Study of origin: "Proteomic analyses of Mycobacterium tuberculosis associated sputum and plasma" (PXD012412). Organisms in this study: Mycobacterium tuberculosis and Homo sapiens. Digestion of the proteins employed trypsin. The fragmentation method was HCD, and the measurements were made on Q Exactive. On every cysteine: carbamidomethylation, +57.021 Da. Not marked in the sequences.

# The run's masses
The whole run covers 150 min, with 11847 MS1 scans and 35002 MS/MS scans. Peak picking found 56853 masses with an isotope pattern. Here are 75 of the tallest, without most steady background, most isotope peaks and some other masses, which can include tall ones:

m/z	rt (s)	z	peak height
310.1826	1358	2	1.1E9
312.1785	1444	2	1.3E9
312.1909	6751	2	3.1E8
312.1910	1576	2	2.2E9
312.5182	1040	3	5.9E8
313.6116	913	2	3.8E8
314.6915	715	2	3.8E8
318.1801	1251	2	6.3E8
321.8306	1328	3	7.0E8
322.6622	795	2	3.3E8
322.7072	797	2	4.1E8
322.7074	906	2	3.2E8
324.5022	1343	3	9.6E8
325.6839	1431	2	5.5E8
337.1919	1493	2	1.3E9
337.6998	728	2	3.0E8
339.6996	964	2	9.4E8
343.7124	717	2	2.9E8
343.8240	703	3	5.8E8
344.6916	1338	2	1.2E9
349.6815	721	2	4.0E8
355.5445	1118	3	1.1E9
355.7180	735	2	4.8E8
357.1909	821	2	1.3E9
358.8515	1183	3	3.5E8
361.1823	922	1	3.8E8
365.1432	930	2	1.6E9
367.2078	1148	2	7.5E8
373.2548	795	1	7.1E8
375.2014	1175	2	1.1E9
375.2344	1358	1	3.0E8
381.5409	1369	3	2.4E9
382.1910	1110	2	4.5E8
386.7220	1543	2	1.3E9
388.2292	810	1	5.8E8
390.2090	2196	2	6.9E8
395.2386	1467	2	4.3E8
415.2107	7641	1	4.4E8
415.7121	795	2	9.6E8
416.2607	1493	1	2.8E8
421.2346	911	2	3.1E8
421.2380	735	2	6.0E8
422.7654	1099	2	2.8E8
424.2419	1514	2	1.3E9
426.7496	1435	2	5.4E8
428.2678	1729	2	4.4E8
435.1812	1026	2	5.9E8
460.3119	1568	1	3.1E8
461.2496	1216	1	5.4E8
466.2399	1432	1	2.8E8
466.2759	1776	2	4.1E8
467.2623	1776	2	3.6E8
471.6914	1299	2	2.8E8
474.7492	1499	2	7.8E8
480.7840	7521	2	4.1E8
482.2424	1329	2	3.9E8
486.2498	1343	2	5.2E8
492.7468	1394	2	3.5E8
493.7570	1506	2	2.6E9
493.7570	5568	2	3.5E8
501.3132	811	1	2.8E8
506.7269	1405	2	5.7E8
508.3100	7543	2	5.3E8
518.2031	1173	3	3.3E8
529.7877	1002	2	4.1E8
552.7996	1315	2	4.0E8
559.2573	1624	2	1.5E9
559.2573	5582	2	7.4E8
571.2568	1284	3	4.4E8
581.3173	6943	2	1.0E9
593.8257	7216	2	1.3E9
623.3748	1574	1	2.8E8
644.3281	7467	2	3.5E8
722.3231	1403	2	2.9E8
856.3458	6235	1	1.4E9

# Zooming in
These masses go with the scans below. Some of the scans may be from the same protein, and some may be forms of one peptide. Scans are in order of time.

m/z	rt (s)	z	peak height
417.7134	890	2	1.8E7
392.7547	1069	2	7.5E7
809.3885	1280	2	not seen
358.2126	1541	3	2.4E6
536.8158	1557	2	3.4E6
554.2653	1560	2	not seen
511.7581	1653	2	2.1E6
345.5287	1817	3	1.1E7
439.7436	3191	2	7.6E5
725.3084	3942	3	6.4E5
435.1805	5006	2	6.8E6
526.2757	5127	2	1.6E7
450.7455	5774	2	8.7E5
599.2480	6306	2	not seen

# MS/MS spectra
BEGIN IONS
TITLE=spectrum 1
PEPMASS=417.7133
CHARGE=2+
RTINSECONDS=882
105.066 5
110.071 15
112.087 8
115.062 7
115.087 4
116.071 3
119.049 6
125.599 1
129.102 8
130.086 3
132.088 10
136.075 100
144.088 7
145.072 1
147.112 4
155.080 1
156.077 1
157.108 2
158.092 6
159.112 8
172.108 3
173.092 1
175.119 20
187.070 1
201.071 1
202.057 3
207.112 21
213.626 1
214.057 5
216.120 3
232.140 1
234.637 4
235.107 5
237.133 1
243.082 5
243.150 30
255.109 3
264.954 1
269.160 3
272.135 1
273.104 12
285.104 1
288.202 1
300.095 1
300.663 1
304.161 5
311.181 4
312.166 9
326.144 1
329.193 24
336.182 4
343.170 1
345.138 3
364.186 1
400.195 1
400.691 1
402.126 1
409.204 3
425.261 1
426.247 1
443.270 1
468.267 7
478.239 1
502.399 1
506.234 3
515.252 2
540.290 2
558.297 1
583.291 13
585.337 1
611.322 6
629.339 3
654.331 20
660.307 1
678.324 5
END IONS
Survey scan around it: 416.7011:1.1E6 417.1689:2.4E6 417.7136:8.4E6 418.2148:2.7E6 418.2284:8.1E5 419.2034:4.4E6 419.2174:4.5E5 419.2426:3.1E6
Matches:
#1 YADRPGR | 0.99
Protein: Eosinophil cationic protein (RNASE3, P12724)
Peak labels: 112.087 R-17 immonium, 136.075 Y immonium, 155.080 int PG, 157.108 y1-18, 158.092 y1-17, 175.119 y1, 187.070 int AD, 207.112 a2, 232.140 y2, 234.637 y4-17^2, 235.107 b2, 243.150 y4^2, 272.135 int DR, 300.663 y5^2, 311.181 y3-18, 312.166 y3-17, 329.193 y3, 336.182 y6^2, 343.170 int ADR, 409.204 precursor-17^2, 468.267 y4-17, 478.239 a4, 506.234 b4, 583.291 y5-17, 654.331 y6-17, 660.307 b6

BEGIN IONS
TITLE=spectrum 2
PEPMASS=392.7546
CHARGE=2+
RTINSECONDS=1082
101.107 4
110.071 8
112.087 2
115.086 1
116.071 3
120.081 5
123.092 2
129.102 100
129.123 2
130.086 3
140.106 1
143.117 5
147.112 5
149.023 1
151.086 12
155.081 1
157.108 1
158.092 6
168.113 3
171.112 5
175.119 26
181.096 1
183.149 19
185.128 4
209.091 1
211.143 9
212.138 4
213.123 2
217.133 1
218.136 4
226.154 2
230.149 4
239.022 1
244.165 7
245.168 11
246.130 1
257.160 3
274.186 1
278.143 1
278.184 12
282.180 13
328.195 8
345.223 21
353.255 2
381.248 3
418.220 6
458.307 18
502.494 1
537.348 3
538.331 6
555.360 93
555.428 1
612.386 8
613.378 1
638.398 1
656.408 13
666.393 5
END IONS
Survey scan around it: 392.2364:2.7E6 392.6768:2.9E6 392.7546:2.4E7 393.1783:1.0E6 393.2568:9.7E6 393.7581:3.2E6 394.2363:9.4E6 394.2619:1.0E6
Matches:
#1 KTPIAVR | 0.99
Protein: Catalase (CAT, P04040)
Peak labels: 101.107 a1, 112.087 R-17 immonium, 143.117 int AV-28, 157.108 y1-18, 158.092 y1-17, 171.112 int AV, 175.119 y1, 183.149 int PI-28, 185.128 int IA, 211.143 int PI, 212.138 b2-18, 213.123 b2-17, 230.149 b2, 257.160 y2-17, 274.186 y2, 278.184 y5^2, 282.180 int PIA, 328.195 y3-17, 345.223 y3, 381.248 int PIAV, 458.307 y4, 538.331 y5-17, 555.360 y5, 638.398 y6-18, 656.408 y6

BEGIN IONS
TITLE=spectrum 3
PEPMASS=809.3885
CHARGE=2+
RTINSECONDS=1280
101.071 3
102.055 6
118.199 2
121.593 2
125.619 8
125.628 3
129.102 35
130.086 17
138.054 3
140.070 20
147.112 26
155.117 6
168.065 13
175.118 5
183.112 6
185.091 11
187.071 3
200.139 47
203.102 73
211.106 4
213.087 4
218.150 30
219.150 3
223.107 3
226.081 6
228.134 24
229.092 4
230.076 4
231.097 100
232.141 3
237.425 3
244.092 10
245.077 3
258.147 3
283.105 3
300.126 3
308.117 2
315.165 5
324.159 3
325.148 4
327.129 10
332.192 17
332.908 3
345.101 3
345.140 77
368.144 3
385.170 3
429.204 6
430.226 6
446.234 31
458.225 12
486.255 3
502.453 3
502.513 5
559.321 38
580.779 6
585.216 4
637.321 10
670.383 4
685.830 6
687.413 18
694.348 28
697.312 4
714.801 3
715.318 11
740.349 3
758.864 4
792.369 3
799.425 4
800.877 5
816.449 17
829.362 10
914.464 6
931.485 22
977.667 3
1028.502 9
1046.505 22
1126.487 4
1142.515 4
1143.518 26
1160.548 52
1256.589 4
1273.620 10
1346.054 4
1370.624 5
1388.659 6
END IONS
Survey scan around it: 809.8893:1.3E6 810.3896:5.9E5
Matches:
#1 TENLNDDEKLNNAK | 0.99
Protein: Plastin-2 (LCP1, P13796)
Peak labels: 102.055 E immonium, 129.102 y1-18, 130.086 y1-17, 147.112 y1, 200.139 y2-18, 203.102 a2, 213.087 b2-18, 218.150 y2, 226.081 int EN-18, 228.134 int NL, 229.092 int NN, 230.076 int ND, 231.097 b2, 244.092 int EN, 245.077 int DE, 315.165 y3-17, 327.129 b3-18, 332.192 y3, 345.101 int NDD, 345.140 b3, 429.204 y4-17, 430.226 a4, 446.234 y4, 458.225 b4, 486.255 int DEKL, 559.321 y5, 580.779 y10^2, 637.321 y11^2, 670.383 y6-17, 685.830 y12-17^2, 687.413 y6, 694.348 y12^2, 758.864 y13^2, 799.425 y7-17, 800.877 precursor-17^2, 816.449 y7, 914.464 y8-17, 931.485 y8, 1028.502 y9-18, 1046.505 y9, 1143.518 y10-17, 1160.548 y10, 1273.620 y11

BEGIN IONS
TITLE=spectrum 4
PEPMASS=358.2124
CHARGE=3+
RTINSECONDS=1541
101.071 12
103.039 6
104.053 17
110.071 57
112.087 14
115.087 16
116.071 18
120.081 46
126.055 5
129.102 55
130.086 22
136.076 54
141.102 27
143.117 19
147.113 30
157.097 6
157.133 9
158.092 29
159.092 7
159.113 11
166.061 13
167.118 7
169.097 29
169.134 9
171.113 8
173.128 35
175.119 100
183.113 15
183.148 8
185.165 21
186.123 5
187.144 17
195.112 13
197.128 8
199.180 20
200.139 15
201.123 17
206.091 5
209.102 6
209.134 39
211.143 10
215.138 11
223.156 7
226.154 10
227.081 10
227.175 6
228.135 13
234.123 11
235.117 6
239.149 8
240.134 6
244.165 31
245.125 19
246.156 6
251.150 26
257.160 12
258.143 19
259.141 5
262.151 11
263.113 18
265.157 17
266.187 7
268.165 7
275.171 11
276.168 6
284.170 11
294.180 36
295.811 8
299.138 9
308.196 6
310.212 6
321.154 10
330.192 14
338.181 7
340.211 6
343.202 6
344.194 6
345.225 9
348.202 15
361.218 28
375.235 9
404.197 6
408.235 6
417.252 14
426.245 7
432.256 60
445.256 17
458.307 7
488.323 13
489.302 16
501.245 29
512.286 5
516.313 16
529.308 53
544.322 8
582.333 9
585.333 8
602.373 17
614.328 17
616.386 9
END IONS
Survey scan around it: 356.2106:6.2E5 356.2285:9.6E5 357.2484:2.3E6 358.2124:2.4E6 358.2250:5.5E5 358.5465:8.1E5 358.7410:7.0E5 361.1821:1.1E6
Matches:
#1 LHPPVPAVSR | 0.99
Protein: Cytochrome P450 4F3 (CYP4F3, Q08477)
Peak labels: 110.071 H immonium, 112.087 R-17 immonium, 158.092 y1-17, 175.119 y1, 223.156 a2, 240.134 int AVS-18, 245.125 y2-17, 251.150 b2, 258.143 int AVS, 262.151 y2, 265.157 y5^2, 268.165 int VPA, 294.180 int PPV, 330.192 b3-18, 344.194 y3-17, 348.202 b3, 361.218 y3, 432.256 y4, 445.256 b4, 512.286 y5-17, 529.308 y5, 544.322 b5

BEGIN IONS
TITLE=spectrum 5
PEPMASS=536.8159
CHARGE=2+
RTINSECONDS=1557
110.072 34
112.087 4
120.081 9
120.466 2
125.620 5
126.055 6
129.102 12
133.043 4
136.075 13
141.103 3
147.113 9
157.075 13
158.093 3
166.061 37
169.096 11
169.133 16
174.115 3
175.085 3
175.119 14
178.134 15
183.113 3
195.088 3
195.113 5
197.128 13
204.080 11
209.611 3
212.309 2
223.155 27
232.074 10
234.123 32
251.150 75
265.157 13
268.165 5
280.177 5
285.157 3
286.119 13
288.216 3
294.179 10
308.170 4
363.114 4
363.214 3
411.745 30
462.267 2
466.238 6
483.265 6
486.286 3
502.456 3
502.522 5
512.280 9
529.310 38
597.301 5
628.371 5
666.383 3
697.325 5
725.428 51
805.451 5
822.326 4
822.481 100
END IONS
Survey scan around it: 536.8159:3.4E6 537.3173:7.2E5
The same neutral mass as scan 4, at another charge and at about the same time. Recurring here: that scan's b2, y1, y5 and y5^2.
Matches:
#1 LHPPVPAVSR | 0.98
Protein: Cytochrome P450 4F3 (CYP4F3, Q08477)
Peak labels: 110.072 H immonium, 112.087 R-17 immonium, 141.103 int PA-28, 158.093 y1-17, 169.096 int PA, 169.133 int PV-28, 175.119 y1, 195.113 int PP, 197.128 int PV, 223.155 a2, 251.150 b2, 265.157 y5^2, 268.165 int VPA, 294.179 int PPV, 363.214 y7^2, 411.745 y8^2, 462.267 int PPVPA, 512.280 y5-17, 529.310 y5, 628.371 y6, 725.428 y7, 805.451 y8-17, 822.481 y8

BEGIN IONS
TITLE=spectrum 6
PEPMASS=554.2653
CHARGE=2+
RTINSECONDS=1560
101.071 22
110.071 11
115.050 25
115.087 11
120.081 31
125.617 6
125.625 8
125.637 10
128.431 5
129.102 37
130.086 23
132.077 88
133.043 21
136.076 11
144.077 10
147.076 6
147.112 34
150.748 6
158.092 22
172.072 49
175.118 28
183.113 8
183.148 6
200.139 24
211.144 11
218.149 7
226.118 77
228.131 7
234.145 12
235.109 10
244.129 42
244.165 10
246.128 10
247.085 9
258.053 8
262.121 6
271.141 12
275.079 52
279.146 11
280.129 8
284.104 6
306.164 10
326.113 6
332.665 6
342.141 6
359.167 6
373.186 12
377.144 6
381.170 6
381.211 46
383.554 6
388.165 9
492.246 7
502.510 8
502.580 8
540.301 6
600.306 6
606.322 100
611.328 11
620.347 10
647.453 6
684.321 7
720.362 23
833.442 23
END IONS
Matches:
#1 NCLNPQFSK | 0.99
Protein: Copine-3 (CPNE3, O75131)
Peak labels: 101.071 Q immonium, 120.081 F immonium, 129.102 y1-18, 130.086 y1-17, 133.043 C(cam) immonium, 147.112 y1, 234.145 y2, 247.085 a2, 258.053 b2-17, 275.079 b2, 373.186 int PQF, 381.211 y3, 388.165 b3, 492.246 y4-17, 606.322 y5, 720.362 y6, 833.442 y7

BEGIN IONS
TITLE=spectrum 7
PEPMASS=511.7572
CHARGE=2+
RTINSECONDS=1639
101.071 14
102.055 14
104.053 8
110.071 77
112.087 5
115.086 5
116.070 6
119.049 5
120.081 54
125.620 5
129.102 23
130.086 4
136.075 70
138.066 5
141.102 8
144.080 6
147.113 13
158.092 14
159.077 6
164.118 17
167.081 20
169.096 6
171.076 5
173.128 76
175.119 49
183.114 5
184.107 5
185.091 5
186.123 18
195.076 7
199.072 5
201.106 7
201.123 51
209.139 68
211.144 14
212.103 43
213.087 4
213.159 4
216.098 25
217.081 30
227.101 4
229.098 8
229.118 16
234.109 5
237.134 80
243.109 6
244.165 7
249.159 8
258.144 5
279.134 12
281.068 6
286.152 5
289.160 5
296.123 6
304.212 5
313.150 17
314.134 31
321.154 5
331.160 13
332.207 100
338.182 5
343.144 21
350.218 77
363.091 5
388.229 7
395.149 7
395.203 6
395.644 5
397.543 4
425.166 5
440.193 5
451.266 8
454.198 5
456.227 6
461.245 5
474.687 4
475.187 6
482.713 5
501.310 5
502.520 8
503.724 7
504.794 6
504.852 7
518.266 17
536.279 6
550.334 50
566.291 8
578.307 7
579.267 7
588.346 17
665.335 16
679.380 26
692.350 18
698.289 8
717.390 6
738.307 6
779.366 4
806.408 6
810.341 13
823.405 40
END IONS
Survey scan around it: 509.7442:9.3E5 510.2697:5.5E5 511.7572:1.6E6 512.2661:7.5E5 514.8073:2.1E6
Matches:
#1 HVIPMNPNT | 0.98
Protein: Plastin-2 (LCP1, P13796) (or a close relative)
Peak labels: 102.055 y1-18, 104.053 M immonium, 110.071 H immonium, 209.139 a2, 216.098 y2-18, 217.081 y2-17, 234.109 y2, 237.134 b2, 313.150 y3-18, 314.134 y3-17, 331.160 y3, 332.207 b3-18, 343.144 int PMN, 350.218 b3, 395.203 b7^2, 440.193 int PMNP, 456.227 int IPMN, 578.307 b5, 692.350 b6

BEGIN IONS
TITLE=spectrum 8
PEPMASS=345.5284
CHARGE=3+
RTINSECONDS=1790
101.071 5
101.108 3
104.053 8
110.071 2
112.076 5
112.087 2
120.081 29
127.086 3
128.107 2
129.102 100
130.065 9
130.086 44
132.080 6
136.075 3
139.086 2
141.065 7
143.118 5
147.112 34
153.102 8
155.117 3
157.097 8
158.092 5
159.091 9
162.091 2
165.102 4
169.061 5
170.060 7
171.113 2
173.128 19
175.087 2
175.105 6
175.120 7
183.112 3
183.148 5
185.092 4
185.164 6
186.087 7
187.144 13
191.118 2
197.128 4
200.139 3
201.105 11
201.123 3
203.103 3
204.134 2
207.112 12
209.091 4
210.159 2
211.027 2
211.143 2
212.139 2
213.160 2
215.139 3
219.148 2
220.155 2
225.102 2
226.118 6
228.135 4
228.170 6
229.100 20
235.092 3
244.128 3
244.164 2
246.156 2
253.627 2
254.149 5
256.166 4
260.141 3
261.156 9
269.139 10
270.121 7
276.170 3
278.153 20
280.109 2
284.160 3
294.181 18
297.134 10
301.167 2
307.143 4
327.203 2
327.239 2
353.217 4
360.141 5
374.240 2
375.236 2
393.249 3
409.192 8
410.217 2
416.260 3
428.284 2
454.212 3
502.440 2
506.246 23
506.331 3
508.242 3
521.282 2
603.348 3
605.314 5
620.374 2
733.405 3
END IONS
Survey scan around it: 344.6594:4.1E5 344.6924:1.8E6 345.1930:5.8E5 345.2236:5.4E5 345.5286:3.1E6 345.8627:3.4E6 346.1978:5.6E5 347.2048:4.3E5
Matches:
#1 TTVKVPMMK | 0.99
Protein: Alpha-1-antitrypsin (SERPINA1, P01009)
Peak labels: 101.108 K immonium, 104.053 M immonium, 129.102 y1-18, 130.086 y1-17, 147.112 y1, 175.105 a2, 185.092 b2-18, 203.103 b2, 253.627 y4^2, 256.166 b5-18^2, 260.141 y2-18, 278.153 y2, 284.160 b3-18, 327.239 int VKV, 360.141 int PMM, 409.192 y3, 428.284 int TVKV, 506.246 y4, 605.314 y5, 733.405 y6

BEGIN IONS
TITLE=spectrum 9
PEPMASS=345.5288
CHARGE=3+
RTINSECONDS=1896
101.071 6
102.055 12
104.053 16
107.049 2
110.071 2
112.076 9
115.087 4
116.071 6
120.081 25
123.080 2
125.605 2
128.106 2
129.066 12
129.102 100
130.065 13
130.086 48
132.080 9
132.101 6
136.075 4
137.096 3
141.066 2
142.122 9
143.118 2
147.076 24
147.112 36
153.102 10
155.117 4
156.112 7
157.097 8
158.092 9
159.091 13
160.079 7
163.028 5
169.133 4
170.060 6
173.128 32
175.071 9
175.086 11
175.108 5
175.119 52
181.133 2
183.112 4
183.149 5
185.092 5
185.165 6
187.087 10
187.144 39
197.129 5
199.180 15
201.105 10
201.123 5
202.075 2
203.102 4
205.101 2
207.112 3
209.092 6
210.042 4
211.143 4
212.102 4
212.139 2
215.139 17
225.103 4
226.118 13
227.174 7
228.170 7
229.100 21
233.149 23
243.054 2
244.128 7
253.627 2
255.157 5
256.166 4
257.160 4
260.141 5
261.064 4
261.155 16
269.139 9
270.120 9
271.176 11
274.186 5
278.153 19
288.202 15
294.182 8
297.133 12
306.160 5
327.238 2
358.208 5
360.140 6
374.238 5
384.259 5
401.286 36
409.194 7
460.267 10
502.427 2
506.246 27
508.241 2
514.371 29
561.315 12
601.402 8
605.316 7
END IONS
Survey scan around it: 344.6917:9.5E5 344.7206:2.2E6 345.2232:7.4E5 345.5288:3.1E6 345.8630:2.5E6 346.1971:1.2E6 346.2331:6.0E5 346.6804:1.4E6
Same precursor as scan 8, but 2 min later. Shared peaks include scan 8's b2, y1, y2, y3, y4, y4^2 and y5.
Matches:
#1 TTVKVPMMK | 0.99
Protein: Alpha-1-antitrypsin (SERPINA1, P01009)
Peak labels: 104.053 M immonium, 129.102 y1-18, 130.086 y1-17, 147.112 y1, 175.108 a2, 185.092 b2-18, 203.102 b2, 205.101 y3^2, 253.627 y4^2, 256.166 b5-18^2, 260.141 y2-18, 278.153 y2, 409.194 y3, 506.246 y4, 605.316 y5

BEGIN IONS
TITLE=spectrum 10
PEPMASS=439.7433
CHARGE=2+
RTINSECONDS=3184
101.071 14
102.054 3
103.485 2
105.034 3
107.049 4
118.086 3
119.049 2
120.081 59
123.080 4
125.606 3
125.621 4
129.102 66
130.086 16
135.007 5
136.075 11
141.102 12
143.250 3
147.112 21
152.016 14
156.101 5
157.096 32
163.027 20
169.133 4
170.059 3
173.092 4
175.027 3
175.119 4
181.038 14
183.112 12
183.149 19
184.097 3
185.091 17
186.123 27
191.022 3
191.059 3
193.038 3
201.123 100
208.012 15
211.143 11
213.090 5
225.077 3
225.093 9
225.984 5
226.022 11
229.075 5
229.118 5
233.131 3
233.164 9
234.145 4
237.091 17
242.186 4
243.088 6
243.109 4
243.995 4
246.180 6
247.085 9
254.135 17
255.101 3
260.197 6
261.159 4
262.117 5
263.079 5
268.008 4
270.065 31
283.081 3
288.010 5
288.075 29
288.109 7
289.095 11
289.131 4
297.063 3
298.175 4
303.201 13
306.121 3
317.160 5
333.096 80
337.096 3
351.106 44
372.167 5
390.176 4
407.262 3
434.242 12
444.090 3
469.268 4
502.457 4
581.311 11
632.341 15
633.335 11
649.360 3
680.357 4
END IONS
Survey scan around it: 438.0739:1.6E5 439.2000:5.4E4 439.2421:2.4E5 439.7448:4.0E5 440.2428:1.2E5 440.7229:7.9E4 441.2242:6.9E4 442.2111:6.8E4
Matches:
#1 SPLFMGKV | 0.80
Protein: Alpha-1-antitrypsin (SERPINA1, P01009), if the peptide is right
Peak labels: 118.086 y1, 120.081 F immonium, 157.096 a2, 185.091 b2, 246.180 y2, 298.175 b3, 303.201 y3, 434.242 y4, 581.311 y5

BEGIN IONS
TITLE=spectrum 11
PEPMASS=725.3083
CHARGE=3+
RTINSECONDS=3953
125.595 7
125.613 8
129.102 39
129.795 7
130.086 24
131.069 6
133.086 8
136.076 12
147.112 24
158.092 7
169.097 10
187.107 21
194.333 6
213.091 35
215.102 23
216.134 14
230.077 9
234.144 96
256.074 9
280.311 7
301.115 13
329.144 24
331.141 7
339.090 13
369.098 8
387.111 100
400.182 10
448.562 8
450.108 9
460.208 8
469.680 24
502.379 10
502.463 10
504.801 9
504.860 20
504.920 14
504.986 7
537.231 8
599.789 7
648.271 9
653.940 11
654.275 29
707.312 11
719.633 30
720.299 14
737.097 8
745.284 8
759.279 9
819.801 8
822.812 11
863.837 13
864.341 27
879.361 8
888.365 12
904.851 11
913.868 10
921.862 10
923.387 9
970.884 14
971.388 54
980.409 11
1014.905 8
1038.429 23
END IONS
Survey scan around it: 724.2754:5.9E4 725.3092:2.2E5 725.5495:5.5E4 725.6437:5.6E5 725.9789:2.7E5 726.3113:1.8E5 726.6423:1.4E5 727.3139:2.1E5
Matches:
#1 VDNALQSGNSQESVTEQDSK and a calcium ion in place of two protons (+37.947 Da), position not fixed by the fragments | 0.40
Protein: Immunoglobulin kappa light chain (P0DOX7) (or a close relative), if the peptide is right
Peak labels: 129.102 y1-18, 130.086 y1-17, 147.112 y1, 187.107 a2, 215.102 b2, 216.134 y2-18, 234.144 y2, 301.115 int DNA, 329.144 b3, 400.182 b4, 653.940 y18^3, 719.633 precursor-17^3, 822.812 y15-17^2, 879.361 y16-17^2, 923.387 y17^2, 980.409 y18^2

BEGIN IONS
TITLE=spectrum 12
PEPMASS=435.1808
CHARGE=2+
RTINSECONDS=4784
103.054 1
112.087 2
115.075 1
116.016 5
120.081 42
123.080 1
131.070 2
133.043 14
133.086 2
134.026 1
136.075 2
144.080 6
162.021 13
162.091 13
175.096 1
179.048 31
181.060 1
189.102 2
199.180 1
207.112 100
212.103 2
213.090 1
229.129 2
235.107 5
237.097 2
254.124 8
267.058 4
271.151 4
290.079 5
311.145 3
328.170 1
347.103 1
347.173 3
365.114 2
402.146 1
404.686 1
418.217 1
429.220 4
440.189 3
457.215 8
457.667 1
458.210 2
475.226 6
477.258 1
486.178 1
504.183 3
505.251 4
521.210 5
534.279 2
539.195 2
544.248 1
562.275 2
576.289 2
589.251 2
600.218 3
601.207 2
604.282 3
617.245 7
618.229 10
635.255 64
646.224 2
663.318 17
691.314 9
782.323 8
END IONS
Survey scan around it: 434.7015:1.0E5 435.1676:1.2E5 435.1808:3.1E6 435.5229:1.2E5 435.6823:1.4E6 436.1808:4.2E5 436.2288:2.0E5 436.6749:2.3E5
Matches:
#1 SFNRGEC | 0.99
Protein: Immunoglobulin kappa light chain (P0DOX7) (or a close relative)
Peak labels: 112.087 R-17 immonium, 120.081 F immonium, 133.043 C(cam) immonium, 179.048 y1, 207.112 a2, 235.107 b2, 271.151 int NR, 290.079 y2-18, 328.170 int NRG, 347.103 y3-18, 365.114 y3, 418.217 int FNR, 457.215 int NRGE, 477.258 a4, 504.183 y4-17, 505.251 b4, 521.210 y4, 534.279 a5, 562.275 b5, 617.245 y5-18, 618.229 y5-17, 635.255 y5, 663.318 a6, 691.314 b6, 782.323 y6

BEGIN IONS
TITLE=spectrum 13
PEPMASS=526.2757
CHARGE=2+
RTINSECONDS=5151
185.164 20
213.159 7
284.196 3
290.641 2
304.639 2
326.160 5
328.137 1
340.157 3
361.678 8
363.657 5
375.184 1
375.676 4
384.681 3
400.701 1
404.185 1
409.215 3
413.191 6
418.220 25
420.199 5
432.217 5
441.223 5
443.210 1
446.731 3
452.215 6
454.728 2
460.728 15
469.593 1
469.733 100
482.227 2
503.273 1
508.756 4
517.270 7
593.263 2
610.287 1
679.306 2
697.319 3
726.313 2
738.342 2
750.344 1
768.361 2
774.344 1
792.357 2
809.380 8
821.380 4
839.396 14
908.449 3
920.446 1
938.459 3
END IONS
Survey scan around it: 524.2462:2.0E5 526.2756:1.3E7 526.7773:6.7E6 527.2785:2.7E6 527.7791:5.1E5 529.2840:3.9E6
Matches: not identified

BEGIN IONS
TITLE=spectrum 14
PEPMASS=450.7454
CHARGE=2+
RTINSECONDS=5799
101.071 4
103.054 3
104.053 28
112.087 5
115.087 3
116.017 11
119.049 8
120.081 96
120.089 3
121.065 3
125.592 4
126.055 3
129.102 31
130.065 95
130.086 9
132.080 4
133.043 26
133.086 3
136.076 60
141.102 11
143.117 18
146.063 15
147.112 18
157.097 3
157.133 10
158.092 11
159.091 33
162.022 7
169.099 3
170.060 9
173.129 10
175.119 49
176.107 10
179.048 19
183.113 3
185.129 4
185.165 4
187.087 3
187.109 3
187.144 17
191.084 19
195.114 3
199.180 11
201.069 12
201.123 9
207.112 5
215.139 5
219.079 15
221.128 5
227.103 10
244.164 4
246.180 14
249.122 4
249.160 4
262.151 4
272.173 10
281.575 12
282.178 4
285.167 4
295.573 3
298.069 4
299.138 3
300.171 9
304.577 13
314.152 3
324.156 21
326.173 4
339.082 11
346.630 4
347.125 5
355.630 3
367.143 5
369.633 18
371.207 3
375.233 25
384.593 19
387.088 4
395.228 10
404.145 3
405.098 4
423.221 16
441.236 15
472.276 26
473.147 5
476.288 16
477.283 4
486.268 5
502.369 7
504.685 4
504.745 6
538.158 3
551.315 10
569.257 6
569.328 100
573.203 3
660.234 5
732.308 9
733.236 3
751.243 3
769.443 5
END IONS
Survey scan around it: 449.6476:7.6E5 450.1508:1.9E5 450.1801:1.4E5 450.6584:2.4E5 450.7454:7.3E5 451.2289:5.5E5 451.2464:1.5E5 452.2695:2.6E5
Matches:
#1 MSIPPEVK | 0.99
Protein: Alpha-1-antitrypsin (SERPINA1, P01009)
Peak labels: 104.053 M immonium, 129.102 y1-18, 130.086 y1-17, 147.112 y1, 191.084 a2, 201.069 b2-18, 219.079 b2, 246.180 y2, 285.167 y5^2, 314.152 b3-18, 324.156 int PPE, 395.228 int SIPP, 423.221 int PPEV, 472.276 y4, 551.315 y5-18, 569.328 y5, 769.443 y7

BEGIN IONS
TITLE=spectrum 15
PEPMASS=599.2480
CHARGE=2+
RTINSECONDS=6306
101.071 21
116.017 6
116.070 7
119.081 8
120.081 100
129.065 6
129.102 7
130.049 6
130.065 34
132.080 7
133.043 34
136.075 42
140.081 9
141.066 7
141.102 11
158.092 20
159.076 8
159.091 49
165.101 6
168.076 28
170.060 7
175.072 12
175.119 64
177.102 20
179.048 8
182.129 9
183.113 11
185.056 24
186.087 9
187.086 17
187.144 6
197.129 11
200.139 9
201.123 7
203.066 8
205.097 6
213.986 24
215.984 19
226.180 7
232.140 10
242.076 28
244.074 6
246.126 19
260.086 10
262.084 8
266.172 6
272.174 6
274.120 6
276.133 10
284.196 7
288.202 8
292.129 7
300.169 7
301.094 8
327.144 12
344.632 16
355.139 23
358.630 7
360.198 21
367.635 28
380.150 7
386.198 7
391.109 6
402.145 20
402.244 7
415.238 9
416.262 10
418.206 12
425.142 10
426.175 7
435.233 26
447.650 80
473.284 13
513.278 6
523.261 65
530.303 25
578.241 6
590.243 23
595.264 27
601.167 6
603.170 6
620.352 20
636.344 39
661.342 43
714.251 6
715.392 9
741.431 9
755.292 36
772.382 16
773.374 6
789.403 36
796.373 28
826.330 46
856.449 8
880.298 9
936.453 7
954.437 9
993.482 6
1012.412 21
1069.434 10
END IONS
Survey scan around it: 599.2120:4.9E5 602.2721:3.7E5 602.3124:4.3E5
Matches:
#1 QGWACCPYR | 0.99
Protein: Progranulin (GRN, P28799)
Peak labels: 101.071 a1, 133.043 C(cam) immonium, 136.075 Y immonium, 158.092 a2, 159.091 W immonium, 168.076 b2-18, 175.119 y1, 186.087 b2, 355.139 b3-17, 418.206 y3-17, 426.175 b4-17, 435.233 y3, 578.241 y4-17, 590.243 precursor-18^2, 595.264 y4, 755.292 y5, 826.330 y6, 1012.412 y7, 1069.434 y8
Looks chimeric with: DSGFQMNQLR (2+, m/z 598.28): 203.066 b2, 260.086 b3, 288.202 y2, 416.262 y3, 530.303 y4, 661.342 y5, 789.403 y6

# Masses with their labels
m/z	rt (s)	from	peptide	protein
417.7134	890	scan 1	YADRPGR	RNASE3
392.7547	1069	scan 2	KTPIAVR	CAT
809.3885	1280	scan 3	TENLNDDEKLNNAK	LCP1
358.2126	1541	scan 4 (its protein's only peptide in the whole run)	LHPPVPAVSR	CYP4F3 (rests on one peptide)
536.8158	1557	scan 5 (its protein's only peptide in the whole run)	LHPPVPAVSR	CYP4F3 (rests on one peptide)
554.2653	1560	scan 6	NCLNPQFSK	CPNE3
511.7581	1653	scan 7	HVIPMNPNT	LCP1 (or a close relative)
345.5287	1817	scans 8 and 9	TTVKVPMMK	SERPINA1
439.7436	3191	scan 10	SPLFMGKV (uncertain)	SERPINA1, if the peptide is right
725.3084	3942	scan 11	VDNALQSGNSQESVTEQDSK plus a calcium ion in place of two protons (+37.947 Da), site not determined (only a guess)	Immunoglobulin kappa light chain (P0DOX7) (or a close relative), if the peptide is right
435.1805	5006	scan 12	SFNRGEC	Immunoglobulin kappa light chain (P0DOX7) (or a close relative)
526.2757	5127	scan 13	no label	-
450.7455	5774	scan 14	MSIPPEVK	SERPINA1
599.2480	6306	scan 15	QGWACCPYR	GRN

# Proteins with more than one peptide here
- Scans 3 and 7: 2 peptides of Plastin-2 (LCP1, P13796). These scans cover residues 142-150 and 571-584 of its 627 residues. 1 of the peptides could also come from a close relative.
- Scans 8, 9 and 14: 2 peptides of Alpha-1-antitrypsin (SERPINA1, P01009). These scans cover residues 238-246 and 382-389 of its 418 residues. Scan 10 may belong here too.